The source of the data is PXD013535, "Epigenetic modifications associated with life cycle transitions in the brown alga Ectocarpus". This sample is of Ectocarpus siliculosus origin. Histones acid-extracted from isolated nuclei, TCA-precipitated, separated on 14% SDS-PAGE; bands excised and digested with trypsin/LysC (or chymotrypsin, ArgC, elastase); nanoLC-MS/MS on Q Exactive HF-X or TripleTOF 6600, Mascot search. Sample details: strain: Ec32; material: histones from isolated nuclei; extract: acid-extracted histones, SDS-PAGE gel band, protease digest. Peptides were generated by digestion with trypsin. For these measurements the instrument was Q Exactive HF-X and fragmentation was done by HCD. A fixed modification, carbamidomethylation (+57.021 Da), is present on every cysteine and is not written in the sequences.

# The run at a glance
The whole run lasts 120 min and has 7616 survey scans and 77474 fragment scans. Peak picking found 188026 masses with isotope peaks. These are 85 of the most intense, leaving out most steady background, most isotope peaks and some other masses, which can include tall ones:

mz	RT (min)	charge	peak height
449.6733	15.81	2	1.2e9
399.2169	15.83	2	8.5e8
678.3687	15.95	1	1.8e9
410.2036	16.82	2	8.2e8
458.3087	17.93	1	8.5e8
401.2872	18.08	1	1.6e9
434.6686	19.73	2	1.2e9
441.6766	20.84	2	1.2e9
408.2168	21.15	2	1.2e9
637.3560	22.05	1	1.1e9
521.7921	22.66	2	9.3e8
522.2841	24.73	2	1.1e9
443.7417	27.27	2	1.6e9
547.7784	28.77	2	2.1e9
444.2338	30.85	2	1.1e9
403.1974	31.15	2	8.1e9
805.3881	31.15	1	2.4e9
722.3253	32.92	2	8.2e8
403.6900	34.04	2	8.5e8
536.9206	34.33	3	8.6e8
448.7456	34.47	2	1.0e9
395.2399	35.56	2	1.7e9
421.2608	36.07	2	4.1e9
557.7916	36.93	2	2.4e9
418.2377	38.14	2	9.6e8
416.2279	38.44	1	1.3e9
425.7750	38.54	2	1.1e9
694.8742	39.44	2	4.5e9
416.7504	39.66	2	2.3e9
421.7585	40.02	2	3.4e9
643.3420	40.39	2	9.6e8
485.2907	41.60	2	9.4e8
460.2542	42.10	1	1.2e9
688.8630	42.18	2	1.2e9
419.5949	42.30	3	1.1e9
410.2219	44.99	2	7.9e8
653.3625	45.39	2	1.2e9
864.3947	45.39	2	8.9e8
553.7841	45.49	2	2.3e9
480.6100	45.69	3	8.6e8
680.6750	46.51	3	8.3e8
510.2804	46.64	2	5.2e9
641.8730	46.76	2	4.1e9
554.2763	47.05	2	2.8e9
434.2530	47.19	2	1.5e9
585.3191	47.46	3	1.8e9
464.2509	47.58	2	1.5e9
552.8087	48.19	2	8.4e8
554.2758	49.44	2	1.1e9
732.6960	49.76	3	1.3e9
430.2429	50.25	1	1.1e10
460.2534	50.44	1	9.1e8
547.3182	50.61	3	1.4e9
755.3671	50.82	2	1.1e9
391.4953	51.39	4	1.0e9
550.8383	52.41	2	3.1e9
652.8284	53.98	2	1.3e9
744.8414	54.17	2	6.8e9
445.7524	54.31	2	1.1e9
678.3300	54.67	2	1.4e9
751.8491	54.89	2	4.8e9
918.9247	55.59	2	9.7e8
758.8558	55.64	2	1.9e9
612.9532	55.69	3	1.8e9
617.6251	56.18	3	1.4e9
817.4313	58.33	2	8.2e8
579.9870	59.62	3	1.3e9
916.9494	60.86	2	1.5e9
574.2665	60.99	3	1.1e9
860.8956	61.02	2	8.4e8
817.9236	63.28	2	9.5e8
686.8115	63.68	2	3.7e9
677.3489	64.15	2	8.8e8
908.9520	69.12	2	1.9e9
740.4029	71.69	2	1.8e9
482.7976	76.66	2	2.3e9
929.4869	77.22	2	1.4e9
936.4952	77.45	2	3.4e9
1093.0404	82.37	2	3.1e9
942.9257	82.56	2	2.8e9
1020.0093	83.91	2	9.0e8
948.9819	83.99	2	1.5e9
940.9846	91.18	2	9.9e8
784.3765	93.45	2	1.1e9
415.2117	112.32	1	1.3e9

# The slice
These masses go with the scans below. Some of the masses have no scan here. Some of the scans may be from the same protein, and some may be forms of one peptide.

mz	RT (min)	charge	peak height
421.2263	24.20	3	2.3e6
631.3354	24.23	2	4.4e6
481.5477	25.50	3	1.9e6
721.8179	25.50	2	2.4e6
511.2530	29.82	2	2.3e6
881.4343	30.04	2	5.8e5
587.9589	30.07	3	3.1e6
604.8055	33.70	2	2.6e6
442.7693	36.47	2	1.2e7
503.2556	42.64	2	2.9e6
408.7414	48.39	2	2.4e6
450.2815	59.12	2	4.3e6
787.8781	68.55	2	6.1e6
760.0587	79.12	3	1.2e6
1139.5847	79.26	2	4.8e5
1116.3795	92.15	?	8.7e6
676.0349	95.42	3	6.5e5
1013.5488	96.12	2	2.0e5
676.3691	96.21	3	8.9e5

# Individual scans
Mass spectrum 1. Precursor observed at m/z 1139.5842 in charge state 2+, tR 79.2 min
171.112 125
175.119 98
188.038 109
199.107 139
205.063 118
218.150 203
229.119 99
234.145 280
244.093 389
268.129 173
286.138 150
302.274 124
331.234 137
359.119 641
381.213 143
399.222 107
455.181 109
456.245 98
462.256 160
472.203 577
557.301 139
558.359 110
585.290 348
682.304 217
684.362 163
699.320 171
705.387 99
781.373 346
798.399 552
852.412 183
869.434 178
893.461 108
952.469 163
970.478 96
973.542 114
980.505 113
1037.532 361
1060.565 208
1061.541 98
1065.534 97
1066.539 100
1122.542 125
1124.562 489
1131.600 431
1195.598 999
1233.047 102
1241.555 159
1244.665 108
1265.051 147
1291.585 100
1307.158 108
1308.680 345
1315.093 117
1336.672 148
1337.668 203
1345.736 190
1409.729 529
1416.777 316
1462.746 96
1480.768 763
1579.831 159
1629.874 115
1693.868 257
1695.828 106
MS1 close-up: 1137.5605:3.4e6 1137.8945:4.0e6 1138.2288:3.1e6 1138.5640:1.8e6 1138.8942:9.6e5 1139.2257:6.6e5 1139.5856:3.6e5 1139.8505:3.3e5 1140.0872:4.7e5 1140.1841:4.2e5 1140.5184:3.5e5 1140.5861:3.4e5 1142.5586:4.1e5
Marked peaks: y2 +AK at 218.150, y3 +I at 331.234, y6 +GGI at 558.359, y7 +M[Oxidation] at 705.387, y10 +SST at 980.505, y11 +G at 1037.532, y12 +S at 1124.562, y13 +A at 1195.598, y14 +I at 1308.680, y15 +T at 1409.729, y16 +A at 1480.768, y17 +V at 1579.831, y18 +N at 1693.868, b2 +NE at 244.093, b3 +D at 359.119, b4 +L at 472.203, b5 +L at 585.290, b7 +NV at 798.399, b8 +A at 869.434, b9 +T at 970.478, y12-CH4SO at 1060.565, y13-CH4SO at 1131.600, y15-CH4SO at 1345.736, y16-H2O at 1462.746, y18-CH4SO at 1629.874, b4-NH3 at 455.181, b6-NH3 at 682.304, b7-NH3 at 781.373, b8-NH3 at 852.412, b9-H2O at 952.469, b10-NH3 at 1066.539, int. VA at 171.112, int. M[Oxidation]G at 205.063, int. DL at 229.119, int. DLLN at 456.245
What it could be:
* NEDLLNVATIASGSSTM[Oxidation]GGIIAK, 99%
Source protein: Chaperonin cpn60 (CPN, D7FM88)

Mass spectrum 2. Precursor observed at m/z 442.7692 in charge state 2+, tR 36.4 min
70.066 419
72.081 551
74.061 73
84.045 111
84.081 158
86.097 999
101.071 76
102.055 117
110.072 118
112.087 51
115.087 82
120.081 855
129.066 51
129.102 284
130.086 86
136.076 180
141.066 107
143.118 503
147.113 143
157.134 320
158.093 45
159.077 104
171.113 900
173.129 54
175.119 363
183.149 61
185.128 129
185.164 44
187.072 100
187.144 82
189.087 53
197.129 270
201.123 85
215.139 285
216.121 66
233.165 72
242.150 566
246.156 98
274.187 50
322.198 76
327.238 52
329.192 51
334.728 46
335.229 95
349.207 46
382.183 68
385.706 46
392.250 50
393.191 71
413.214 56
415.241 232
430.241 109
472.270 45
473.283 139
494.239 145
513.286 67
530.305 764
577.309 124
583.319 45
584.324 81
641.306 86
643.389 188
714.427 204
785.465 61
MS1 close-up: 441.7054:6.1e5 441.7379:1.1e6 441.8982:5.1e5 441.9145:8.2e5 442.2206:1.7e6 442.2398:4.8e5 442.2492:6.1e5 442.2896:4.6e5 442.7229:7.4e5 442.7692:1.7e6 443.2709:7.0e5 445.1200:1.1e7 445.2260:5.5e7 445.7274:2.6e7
Marked peaks: y1 +R at 175.119, y2 +A at 246.156, y5 +GGI at 473.283, y6 +G at 530.305, y7 +L at 643.389, y7^2 at 322.198, y8 +A at 714.427, y9 +A at 785.465, b2 +VA at 171.113, b3 +A at 242.150, y1-NH3 at 158.093, y8-NH3^2 at 349.207, a2 at 143.118, int. AL-CO at 157.134, int. AL at 185.128, imm(V) at 72.081, imm(L/I) at 86.097, imm(R-NH3) at 112.087
What it could be:
* VAALGGGIAR, 99%
Source protein: Chaperonin cpn60 (CPN, D7FM88)

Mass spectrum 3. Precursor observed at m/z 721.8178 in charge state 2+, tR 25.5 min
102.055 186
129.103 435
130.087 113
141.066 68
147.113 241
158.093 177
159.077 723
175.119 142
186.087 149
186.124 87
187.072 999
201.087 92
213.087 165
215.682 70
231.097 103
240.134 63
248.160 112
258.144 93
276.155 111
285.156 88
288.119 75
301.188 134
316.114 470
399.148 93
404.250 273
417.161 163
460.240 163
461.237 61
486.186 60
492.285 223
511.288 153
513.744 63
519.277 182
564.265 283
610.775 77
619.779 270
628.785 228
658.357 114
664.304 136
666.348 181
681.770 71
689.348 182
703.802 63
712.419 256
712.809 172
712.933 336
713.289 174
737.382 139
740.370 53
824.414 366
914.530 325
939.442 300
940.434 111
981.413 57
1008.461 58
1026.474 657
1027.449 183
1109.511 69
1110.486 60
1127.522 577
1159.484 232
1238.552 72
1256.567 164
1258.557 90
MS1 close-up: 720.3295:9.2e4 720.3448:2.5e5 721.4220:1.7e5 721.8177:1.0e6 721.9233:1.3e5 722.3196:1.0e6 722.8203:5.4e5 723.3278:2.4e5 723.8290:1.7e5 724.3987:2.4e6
Marked peaks: y1 +K at 147.113, y2 +E at 276.155, y3 +K at 404.250, y4 +D at 519.277, y5 +F at 666.348, y6 +A at 737.382, y7 +S at 824.414, y8 +D at 939.442, y9 +S at 1026.474, y9^2 at 513.744, y10 +T at 1127.522, y10^2 at 564.265, y11 +E at 1256.567, y11^2 at 628.785, y12^2 +A at 664.304, b2 +DA at 187.072, b3 +E at 316.114, b4 +T at 417.161, y1-H2O at 129.103, y1-NH3 at 130.087, y2-H2O at 258.144, y9-H2O at 1008.461, y10-H2O at 1109.511, y10-NH3 at 1110.486, y11-H2O at 1238.552, y11-H2O^2 at 619.779, b4-H2O at 399.148, b5-H2O at 486.186, a2 at 159.077, a3 at 288.119, precursor-H2O^2 at 712.809, int. AE at 201.087, int. ET-H2O at 213.087, int. ET at 231.097, imm(E) at 102.055
What it could be:
* DAETSDSAFDKEK, 99%
Source protein: Chaperonin cpn60 (CPN, D7FM88)

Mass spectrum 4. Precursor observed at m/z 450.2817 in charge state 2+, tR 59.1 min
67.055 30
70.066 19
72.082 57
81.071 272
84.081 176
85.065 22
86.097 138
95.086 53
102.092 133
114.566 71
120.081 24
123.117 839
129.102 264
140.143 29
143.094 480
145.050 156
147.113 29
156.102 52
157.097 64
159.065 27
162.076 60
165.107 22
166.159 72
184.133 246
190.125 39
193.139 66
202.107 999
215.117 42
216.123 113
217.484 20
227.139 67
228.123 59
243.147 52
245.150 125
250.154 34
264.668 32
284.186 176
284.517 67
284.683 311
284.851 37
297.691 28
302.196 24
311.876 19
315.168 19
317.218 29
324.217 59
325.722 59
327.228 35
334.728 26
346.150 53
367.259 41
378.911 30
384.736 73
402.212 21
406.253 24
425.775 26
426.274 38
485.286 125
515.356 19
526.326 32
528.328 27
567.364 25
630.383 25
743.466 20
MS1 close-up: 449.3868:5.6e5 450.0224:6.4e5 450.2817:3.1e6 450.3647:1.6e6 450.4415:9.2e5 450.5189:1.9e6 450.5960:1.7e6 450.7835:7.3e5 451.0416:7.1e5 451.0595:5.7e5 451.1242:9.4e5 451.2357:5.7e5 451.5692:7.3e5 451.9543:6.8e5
Marked peaks: y1 +K at 147.113, y3 +AV at 317.218, y5 +VV at 515.356, y6 +D at 630.383, y7 +L at 743.466, b2 +GV at 157.097, a2 at 129.102, imm(V) at 72.082, imm(K-NH3) at 84.081, imm(L/I) at 86.097
What it could be:
* GVLDVVAVK, 90%
Source protein: Chaperonin cpn60 (CPN, D7FM88)

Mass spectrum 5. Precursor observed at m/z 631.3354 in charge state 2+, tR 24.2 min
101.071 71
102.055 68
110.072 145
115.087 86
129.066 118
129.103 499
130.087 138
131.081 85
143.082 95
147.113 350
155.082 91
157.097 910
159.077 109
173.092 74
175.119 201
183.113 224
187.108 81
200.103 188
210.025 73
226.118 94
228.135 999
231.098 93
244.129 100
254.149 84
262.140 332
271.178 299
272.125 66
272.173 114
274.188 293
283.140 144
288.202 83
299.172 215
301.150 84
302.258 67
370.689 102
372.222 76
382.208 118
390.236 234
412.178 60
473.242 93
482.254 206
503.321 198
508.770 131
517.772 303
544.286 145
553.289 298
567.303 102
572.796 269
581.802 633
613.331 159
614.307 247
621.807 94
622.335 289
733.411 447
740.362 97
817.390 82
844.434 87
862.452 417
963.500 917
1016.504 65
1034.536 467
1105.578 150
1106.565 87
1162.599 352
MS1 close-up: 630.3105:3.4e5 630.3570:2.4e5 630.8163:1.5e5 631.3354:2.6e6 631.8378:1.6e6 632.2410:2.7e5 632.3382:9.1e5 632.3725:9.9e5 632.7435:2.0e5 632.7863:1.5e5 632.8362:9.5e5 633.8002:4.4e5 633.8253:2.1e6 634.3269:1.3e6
Marked peaks: y1 +K at 147.113, y2 +D at 262.140, y3 +K at 390.236, y4 +L at 503.321, y6 +TE at 733.411, y7 +E at 862.452, y8 +T at 963.500, y8^2 at 482.254, y9 +A at 1034.536, y9^2 at 517.772, y10 +A at 1105.578, y10^2 at 553.289, y11 +G at 1162.599, y11^2 at 581.802, b2 +VG at 157.097, b3 +A at 228.135, b4 +A at 299.172, y1-NH3 at 130.087, y2-H2O at 244.129, y3-H2O at 372.222, y9-H2O^2 at 508.770, y10-H2O^2 at 544.286, y11-H2O^2 at 572.796, b5-H2O at 382.208, a2 at 129.103, a4 at 271.178, precursor-H2O^2 at 622.335, int. GA-CO at 101.071, int. AA-CO at 115.087, int. GA at 129.066, int. AA at 143.082, int. AT-H2O at 155.082, int. AT at 173.092, int. GAA at 200.103, int. TE at 231.098, int. GAAT at 301.150, imm(E) at 102.055
What it could be:
* VGAATETELKDK, 99%
Source protein: Chaperonin cpn60 (CPN, D7FM88)

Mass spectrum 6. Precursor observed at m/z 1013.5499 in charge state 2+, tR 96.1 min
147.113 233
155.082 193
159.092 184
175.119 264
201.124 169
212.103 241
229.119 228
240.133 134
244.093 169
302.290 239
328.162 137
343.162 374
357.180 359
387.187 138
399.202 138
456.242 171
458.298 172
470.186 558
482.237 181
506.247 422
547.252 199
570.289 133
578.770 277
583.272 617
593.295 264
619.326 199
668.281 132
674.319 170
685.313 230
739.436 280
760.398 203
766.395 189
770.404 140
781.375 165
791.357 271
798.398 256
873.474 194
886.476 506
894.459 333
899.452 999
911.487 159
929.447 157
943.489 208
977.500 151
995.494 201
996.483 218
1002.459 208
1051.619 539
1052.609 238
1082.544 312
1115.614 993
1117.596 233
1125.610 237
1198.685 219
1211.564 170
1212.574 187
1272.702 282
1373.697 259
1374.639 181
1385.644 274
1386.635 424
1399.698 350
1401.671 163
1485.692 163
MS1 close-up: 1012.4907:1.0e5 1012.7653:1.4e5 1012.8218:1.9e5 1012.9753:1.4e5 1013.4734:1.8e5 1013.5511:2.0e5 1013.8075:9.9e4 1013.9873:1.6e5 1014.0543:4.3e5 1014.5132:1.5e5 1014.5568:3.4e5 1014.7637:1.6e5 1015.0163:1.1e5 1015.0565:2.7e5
Marked peaks: y1 +K at 147.113, y10 at 1115.614, b2 +ID at 229.119, b3 +Q at 357.180, b4 +V at 456.242, b5 +N at 570.289, b6 +D at 685.313, b7 +L at 798.398, b8 +I at 911.487, y10-CH4SO at 1051.619, b6-NH3 at 668.281, b7-NH3 at 781.375, b8-NH3 at 894.459, a2 at 201.124, a7 at 770.404, int. DQV at 343.162
What it could be:
* IDQVNDLIPLLEAM[Oxidation]VQAK, 90%
Source protein: Chaperonin cpn60 (CPN, D7FM88)

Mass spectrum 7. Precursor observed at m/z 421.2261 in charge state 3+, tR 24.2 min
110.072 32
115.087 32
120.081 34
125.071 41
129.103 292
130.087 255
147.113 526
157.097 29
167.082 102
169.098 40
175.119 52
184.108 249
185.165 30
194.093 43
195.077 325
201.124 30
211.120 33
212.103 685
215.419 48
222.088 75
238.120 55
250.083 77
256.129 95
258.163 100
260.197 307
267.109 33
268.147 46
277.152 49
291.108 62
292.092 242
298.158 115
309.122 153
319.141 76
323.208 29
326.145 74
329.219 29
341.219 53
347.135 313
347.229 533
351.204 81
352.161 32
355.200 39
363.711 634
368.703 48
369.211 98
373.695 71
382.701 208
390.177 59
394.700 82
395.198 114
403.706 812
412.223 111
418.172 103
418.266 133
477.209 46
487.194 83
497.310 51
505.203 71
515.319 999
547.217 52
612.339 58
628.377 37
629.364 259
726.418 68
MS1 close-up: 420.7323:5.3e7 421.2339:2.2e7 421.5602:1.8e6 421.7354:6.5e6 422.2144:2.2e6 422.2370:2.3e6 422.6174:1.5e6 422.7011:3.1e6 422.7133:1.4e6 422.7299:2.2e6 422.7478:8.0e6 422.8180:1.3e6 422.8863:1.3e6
Marked peaks: y1 +K at 147.113, b2 +VG at 157.097, y1-NH3 at 130.087, a2 at 129.103
What it could be:
* VGAATETELKDK, 60%
Source protein: Chaperonin cpn60 (CPN, D7FM88), if the peptide is right
Further peaks fit a co-eluting peptide: NPNPASIK (2+, m/z 420.73): b2 at 212.103, y2 at 260.197, b3 at 326.145, y3 at 347.229, y4 at 418.266, y5 at 515.319, y6 at 629.364, y7 at 726.418

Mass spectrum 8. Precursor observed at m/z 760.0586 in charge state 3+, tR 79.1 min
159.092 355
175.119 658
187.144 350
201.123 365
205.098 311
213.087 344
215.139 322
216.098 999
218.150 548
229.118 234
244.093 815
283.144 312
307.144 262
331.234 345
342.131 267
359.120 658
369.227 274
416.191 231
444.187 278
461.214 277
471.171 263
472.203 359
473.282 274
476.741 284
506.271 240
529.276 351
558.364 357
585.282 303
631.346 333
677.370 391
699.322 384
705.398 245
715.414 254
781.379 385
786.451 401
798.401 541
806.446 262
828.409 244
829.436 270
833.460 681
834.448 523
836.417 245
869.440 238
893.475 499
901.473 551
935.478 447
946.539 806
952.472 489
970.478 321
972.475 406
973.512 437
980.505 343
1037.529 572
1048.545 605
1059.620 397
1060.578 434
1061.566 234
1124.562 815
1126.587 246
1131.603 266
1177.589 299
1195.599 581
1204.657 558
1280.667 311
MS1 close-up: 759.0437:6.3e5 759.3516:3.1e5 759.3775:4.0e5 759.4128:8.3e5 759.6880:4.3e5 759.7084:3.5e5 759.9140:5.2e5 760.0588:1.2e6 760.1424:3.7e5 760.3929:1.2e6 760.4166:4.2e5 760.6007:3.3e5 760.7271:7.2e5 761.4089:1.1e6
The same neutral mass as scan 1, in a different charge state and at about the same time. The peaks in common include scan 1's y2, y3, y6, y7, y10, y11, y12 and y13.
Marked peaks: y2 +AK at 218.150, y3 +I at 331.234, y6 +GGI at 558.364, y7 +M[Oxidation] at 705.398, y8 +T at 806.446, y9 +S at 893.475, y10 +S at 980.505, y11 +G at 1037.529, y12 +S at 1124.562, y13 +A at 1195.599, b2 +NE at 244.093, b3 +D at 359.120, b4 +L at 472.203, b5 +L at 585.282, b6 +N at 699.322, b7 +V at 798.401, b8 +A at 869.440, b9 +T at 970.478, y2-NH3 at 201.123, y13-CH4SO at 1131.603, y13-H2O at 1177.589, b7-NH3 at 781.379, b9-H2O at 952.472, a2 at 216.098, int. TI-CO at 187.144, int. TI at 215.139, int. DL at 229.118
What it could be:
* NEDLLNVATIASGSSTM[Oxidation]GGIIAK, 99%
Source protein: Chaperonin cpn60 (CPN, D7FM88)

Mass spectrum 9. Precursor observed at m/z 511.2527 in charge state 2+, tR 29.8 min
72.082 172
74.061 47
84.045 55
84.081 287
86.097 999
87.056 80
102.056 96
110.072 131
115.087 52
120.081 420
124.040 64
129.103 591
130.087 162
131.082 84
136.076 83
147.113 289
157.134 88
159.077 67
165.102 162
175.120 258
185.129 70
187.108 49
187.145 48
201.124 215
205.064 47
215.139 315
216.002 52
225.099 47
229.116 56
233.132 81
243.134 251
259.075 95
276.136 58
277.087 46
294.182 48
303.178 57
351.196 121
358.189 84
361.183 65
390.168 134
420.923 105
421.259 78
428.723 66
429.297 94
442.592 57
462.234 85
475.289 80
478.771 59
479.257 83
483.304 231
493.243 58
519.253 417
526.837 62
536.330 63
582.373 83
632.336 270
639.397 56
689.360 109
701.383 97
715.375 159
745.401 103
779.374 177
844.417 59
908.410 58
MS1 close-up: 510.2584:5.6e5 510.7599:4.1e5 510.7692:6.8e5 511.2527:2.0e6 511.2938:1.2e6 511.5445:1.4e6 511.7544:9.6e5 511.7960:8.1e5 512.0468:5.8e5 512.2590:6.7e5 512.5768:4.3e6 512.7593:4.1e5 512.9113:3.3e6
Marked peaks: y1 +R at 175.120, y3 +AD at 361.183, y4 +T at 462.234, y5 +G at 519.253, y6 +L at 632.336, y7 +M[Oxidation] at 779.374, y8 +E at 908.410, b2 +IE at 243.134, b3 +M[Oxidation] at 390.168, y7-CH4SO at 715.375, y8-CH4SO at 844.417, a2 at 215.139, precursor-CH4SO^2 at 479.257, imm(T) at 74.061, imm(E-H2O) at 84.045, imm(L/I) at 86.097, imm(E) at 102.056
What it could be:
* IEM[Oxidation]LGTADR, 99%
Source protein: Chaperonin cpn60 (CPN, D7FM88)

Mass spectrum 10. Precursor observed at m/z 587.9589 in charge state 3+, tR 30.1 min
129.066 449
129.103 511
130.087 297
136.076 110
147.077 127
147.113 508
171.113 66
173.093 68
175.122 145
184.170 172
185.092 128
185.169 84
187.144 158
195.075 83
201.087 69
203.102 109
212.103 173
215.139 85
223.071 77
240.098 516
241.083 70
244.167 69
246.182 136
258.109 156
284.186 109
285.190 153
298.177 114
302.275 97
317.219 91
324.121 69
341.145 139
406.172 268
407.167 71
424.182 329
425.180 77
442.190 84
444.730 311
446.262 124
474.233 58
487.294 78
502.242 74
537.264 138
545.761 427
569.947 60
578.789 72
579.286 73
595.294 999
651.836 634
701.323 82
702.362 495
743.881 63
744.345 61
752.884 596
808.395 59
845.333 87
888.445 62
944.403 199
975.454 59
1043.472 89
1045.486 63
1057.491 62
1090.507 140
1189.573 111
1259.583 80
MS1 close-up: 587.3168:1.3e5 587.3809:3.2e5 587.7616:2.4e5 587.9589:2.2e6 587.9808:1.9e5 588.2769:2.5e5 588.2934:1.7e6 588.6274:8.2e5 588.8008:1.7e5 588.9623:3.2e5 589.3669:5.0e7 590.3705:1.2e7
Marked peaks: y1 +K at 147.113, y2 +V at 246.182, y3 +A at 317.219, y4 +E at 446.262, y8^2 at 444.730, y9^2 +D at 502.242, y10 +S at 1090.507, y10^2 at 545.761, y11 +V at 1189.573, y11^2 at 595.294, y12^2 +I at 651.836, y13^2 +T at 702.362, y14^2 +T at 752.884, b2 +EQ at 258.109, y1-H2O at 129.103, y1-NH3 at 130.087, y14-H2O^2 at 743.881, b2-H2O at 240.098, b2-NH3 at 241.083, b3-H2O at 341.145, b4-H2O at 442.190, int. AV at 171.113, int. EA-CO at 173.093, int. TT-H2O at 185.092, int. TI-CO at 187.144, int. EA at 201.087, int. TT at 203.102, int. TI at 215.139
What it could be:
* EQTTIVSDGRNDEAVK, 99%
Source protein: Chaperonin cpn60 (CPN, D7FM88)

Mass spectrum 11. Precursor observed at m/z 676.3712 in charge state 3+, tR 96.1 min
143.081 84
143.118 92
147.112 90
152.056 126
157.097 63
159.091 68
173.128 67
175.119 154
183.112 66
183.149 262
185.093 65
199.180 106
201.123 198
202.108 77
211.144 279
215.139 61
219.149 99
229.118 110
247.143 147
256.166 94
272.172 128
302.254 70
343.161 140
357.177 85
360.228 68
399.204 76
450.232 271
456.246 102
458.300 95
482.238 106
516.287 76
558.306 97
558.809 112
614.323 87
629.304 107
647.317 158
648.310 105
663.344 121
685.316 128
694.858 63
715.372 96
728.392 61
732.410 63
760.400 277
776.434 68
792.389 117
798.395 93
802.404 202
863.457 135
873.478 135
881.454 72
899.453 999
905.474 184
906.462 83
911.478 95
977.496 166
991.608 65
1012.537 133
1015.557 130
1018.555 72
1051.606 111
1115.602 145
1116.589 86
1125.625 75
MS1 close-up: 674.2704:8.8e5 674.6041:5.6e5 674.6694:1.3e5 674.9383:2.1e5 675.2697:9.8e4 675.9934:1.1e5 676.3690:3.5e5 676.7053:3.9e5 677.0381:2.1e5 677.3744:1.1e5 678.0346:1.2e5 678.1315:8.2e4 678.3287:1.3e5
Marked peaks: y1 +K at 147.112, y6 at 663.344, y7 +E at 792.389, y8 +L at 905.474, y9 +L at 1018.555, y10 +P at 1115.602, y10^2 at 558.306, b2 +ID at 229.118, b3 +Q at 357.177, b4 +V at 456.246, b6 +ND at 685.316, b7 +L at 798.395, b8 +I at 911.478, y7-CH4SO at 728.392, y10-CH4SO at 1051.606, a2 at 201.123, int. DQV at 343.161, y10^2 13C at 558.809
What it could be:
* IDQVNDLIPLLEAM[Oxidation]VQAK selected as M+1, 99%
Source protein: Chaperonin cpn60 (CPN, D7FM88)

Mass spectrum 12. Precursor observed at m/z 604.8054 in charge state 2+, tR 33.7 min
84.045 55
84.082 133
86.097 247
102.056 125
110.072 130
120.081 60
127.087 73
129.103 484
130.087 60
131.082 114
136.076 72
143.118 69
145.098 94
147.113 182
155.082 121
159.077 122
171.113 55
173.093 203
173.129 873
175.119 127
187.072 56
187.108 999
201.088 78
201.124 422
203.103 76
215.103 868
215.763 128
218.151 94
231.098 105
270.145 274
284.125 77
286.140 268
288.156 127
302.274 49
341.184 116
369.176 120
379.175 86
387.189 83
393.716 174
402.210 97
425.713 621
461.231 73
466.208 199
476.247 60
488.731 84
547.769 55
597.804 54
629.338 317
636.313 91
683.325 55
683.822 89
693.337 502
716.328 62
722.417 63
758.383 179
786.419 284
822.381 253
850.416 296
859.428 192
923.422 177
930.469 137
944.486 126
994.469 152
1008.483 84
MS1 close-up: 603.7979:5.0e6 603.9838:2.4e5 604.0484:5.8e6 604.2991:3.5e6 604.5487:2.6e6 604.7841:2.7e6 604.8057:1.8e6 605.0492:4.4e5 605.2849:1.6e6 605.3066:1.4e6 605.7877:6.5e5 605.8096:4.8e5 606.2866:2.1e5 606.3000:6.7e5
Marked peaks: y1 +K at 147.113, y2 +A at 218.151, y7 at 850.416, y7^2 at 425.713, y8^2 +A at 461.231, y9 +S at 1008.483, b2 +SL at 201.124, b3 +S at 288.156, y1-H2O at 129.103, y1-NH3 at 130.087, y7-CH4SO at 786.419, y7-CH4SO^2 at 393.716, y9-CH4SO at 944.486, b3-H2O at 270.145, b4-H2O at 341.184, a2 at 173.129, imm(Q-NH3) at 84.045, imm(K-NH3) at 84.082, imm(L/I) at 86.097
What it could be:
* SLSAPM[Oxidation]M[Oxidation]QIAK, 65%
Source protein: Chaperonin cpn60 (CPN, D7FM88), if the peptide is right
Further peaks fit a co-eluting peptide: DVATEGGLSGM[Oxidation]R (2+, m/z 604.78): y1 at 175.119, b2 at 215.103, b3 at 286.140, y3 at 379.175, b4 at 387.189, y4 at 466.208, y6 at 636.313, y7 at 693.337, y8 at 822.381, y9 at 923.422, y10 at 994.469

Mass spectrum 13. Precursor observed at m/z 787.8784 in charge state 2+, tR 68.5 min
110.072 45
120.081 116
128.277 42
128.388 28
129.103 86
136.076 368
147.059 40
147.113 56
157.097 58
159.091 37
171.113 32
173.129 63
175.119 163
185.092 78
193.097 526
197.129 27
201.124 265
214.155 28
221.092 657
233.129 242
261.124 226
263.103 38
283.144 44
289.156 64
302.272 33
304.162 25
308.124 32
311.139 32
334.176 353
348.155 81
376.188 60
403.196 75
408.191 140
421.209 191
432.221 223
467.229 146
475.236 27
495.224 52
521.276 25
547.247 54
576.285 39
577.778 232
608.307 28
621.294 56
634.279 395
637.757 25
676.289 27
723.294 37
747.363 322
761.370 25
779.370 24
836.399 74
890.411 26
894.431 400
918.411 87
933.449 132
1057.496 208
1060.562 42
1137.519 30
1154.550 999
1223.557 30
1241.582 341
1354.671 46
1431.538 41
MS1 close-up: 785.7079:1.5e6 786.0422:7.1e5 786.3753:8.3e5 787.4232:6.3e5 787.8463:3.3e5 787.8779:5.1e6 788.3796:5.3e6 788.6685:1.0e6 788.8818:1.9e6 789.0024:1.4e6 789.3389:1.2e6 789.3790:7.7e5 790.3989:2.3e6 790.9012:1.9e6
Marked peaks: y1 +R at 175.119, y2 +E at 304.162, y3 +Q at 432.221, y4 +D at 547.247, y5 +S at 634.279, y6 +I at 747.363, y7 +F at 894.431, y8 +Y at 1057.496, y9 +P at 1154.550, y9^2 at 577.778, y10 +S at 1241.582, y10^2 at 621.294, y11 +L at 1354.671, b2 +GY at 221.092, b3 +L at 334.176, b4 +S at 421.209, y9-NH3 at 1137.519, b4-H2O at 403.196, a2 at 193.097, precursor-NH3^2 at 779.370, int. SP-CO at 157.097, int. LS-CO at 173.129, int. SP at 185.092, int. LS at 201.124, int. PY-CO at 233.129, int. PY at 261.124, int. YF-CO at 283.144, int. YF at 311.139, int. SPY at 348.155, int. PYF at 408.191, int. SPYF at 495.224, int. PYFI at 521.276, int. PYFIS at 608.307, imm(F) at 120.081, imm(Y) at 136.076
What it could be:
* GYLSPYFISDQER, 99%
Source protein: Chaperonin cpn60 (CPN, D7FM88)

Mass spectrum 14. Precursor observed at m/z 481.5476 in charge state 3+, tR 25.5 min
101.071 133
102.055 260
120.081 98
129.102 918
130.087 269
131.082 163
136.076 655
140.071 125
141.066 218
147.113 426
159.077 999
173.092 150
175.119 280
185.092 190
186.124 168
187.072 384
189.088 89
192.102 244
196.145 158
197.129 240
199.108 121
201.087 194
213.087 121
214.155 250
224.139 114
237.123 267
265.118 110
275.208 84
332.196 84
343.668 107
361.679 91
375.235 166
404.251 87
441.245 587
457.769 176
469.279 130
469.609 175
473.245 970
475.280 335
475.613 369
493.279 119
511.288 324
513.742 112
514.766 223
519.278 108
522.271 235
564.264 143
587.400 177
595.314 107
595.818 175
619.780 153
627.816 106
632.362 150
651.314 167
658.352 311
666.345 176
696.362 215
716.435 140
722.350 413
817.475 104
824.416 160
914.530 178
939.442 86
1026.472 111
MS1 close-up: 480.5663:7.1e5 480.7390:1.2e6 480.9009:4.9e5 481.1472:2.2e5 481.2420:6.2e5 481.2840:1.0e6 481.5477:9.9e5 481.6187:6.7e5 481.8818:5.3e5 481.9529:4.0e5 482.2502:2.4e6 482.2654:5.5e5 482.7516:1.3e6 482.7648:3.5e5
The same neutral mass as scan 3, in a different charge state and at about the same time. Shared peaks include scan 3's y3, y4, y5, y7, y8, y9, y9^2 and y10^2.
Marked peaks: y1 +K at 147.113, y3 +KE at 404.251, y4 +D at 519.278, y5 +F at 666.345, y7 +SA at 824.416, y8 +D at 939.442, y9 +S at 1026.472, y9^2 at 513.742, y10^2 +T at 564.264, b2 +DA at 187.072, y1-H2O at 129.102, y1-NH3 at 130.087, y11-H2O^2 at 619.780, a2 at 159.077, imm(E) at 102.055, imm(F) at 120.081
What it could be:
* DAETSDSAFDKEK, 98%
Source protein: Chaperonin cpn60 (CPN, D7FM88)

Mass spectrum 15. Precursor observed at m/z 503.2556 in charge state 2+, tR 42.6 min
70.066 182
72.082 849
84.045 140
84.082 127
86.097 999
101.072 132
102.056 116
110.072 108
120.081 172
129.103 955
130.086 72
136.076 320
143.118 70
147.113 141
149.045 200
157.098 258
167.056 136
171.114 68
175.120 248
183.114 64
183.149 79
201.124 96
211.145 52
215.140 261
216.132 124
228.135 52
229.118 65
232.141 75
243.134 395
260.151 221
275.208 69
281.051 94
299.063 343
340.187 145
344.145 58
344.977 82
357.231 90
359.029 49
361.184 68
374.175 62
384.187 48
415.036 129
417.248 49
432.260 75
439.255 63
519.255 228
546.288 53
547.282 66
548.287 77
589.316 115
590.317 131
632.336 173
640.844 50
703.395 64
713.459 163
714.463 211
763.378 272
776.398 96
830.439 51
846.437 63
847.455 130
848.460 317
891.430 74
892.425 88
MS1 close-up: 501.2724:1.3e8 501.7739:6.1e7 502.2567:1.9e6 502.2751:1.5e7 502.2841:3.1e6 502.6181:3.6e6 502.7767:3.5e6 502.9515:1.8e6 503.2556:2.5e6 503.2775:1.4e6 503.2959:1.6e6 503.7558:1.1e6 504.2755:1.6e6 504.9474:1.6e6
Compared with scan 9, the neutral mass is about 15.99 Da lighter. Recurring here: scan 9's b2, y1, y3, y5 and y6. Moved by the same mass: that scan's b3 to 374.175, y7 to 763.378, y8 to 892.425.
Marked peaks: y1 +R at 175.120, y3 +AD at 361.184, y5 +GT at 519.255, y6 +L at 632.336, y7 +M at 763.378, y8 +E at 892.425, b2 +IE at 243.134, b3 +M at 374.175, a2 at 215.140, imm(E-H2O) at 84.045, imm(L/I) at 86.097, imm(E) at 102.056
What it could be:
* IEMLGTADR, 99%
Source protein: Chaperonin cpn60 (CPN, D7FM88)

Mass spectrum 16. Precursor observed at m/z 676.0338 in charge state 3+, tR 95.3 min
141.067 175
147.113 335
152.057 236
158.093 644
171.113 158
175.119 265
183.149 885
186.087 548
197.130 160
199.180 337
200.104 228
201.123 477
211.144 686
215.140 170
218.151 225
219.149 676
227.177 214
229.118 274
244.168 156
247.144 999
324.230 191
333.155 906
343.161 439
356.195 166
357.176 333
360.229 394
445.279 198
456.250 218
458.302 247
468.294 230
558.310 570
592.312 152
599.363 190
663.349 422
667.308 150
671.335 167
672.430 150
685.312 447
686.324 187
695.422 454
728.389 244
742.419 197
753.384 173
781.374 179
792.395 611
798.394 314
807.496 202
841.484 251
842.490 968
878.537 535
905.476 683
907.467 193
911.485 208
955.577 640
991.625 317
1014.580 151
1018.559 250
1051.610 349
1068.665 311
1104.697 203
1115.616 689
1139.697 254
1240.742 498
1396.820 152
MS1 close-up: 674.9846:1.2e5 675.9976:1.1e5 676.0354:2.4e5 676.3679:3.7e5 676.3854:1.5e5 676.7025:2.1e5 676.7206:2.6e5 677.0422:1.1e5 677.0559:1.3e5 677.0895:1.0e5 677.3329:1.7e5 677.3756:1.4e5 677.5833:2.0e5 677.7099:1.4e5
Same neutral mass as scan 6, in a different charge state. Recurring here: scan 6's b2, b3, b4, b6, b7, b8, y1 and y10.
Marked peaks: y1 +K at 147.113, y2 +A at 218.151, y4 +VQ at 445.279, y5 +M[Oxidation] at 592.312, y6 +A at 663.349, y7 +E at 792.395, y8 +L at 905.476, y9 +L at 1018.559, y10 +P at 1115.616, y10^2 at 558.310, b2 +ID at 229.118, b3 +Q at 357.176, b4 +V at 456.250, b6 +ND at 685.312, b7 +L at 798.394, b8 +I at 911.485, y7-CH4SO at 728.389, y8-CH4SO at 841.484, y10-CH4SO at 1051.610, b6-H2O at 667.308, b7-NH3 at 781.374, a2 at 201.123, int. LIP at 324.230, int. DQV at 343.161
What it could be:
* IDQVNDLIPLLEAM[Oxidation]VQAK, 99%
Source protein: Chaperonin cpn60 (CPN, D7FM88)

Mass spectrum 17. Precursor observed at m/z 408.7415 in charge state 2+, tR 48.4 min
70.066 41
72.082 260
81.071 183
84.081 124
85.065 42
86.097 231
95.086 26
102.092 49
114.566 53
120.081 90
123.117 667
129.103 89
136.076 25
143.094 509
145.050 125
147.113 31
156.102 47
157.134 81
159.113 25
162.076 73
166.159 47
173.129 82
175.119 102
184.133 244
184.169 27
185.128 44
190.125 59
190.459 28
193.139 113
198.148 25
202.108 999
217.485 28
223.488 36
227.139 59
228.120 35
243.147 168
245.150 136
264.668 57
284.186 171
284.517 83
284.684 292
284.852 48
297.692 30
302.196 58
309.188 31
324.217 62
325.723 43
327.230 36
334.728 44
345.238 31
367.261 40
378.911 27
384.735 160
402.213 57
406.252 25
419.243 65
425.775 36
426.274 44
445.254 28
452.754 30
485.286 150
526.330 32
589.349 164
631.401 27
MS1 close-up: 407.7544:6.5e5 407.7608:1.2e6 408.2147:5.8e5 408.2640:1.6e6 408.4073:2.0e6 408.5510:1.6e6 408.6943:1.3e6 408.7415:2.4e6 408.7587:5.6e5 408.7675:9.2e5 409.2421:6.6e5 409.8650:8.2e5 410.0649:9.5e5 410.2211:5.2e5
Marked peaks: y1 +R at 175.119, y3 +LM at 419.243, y5 +GI at 589.349, y3-NH3 at 402.213, imm(V) at 72.082, imm(L/I) at 86.097
What it could be:
* AGVGILMR, 90%
Source protein: Chaperonin cpn60 (CPN, D7FM88)

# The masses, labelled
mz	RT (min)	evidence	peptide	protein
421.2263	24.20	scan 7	VGAATETELKDK (uncertain)	CPN, if the peptide is right
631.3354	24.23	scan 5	VGAATETELKDK	CPN
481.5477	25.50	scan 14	DAETSDSAFDKEK	CPN
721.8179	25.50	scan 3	DAETSDSAFDKEK	CPN
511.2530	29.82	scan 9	IEM[Oxidation]LGTADR	CPN
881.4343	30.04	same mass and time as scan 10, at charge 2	EQTTIVSDGRNDEAVK	CPN
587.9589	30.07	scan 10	EQTTIVSDGRNDEAVK	CPN
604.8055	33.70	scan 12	SLSAPM[Oxidation]M[Oxidation]QIAK (uncertain)	CPN, if the peptide is right
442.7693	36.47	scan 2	VAALGGGIAR	CPN
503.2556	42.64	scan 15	IEMLGTADR	CPN
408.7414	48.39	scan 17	AGVGILMR	CPN
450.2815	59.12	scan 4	GVLDVVAVK	CPN
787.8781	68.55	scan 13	GYLSPYFISDQER	CPN
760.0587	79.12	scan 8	NEDLLNVATIASGSSTM[Oxidation]GGIIAK	CPN
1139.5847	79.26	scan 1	NEDLLNVATIASGSSTM[Oxidation]GGIIAK	CPN
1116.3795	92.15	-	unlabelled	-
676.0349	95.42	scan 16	IDQVNDLIPLLEAM[Oxidation]VQAK	CPN
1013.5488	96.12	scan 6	IDQVNDLIPLLEAM[Oxidation]VQAK	CPN
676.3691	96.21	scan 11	IDQVNDLIPLLEAM[Oxidation]VQAK selected as M+1	CPN

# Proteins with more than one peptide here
- Scans 1, 2, 3, 4, 5, 6, 8, 9, 10, 11, 13, 14, 15, 16 and 17: 10 peptides of Chaperonin cpn60 (CPN, D7FM88). These scans cover residues 214-236, 270-282, 299-316, 341-349, 386-394, 400-415, 424-436, 441-450, 453-464 and 512-519 of its 620 residues. Scans 7 and 12 may belong here too.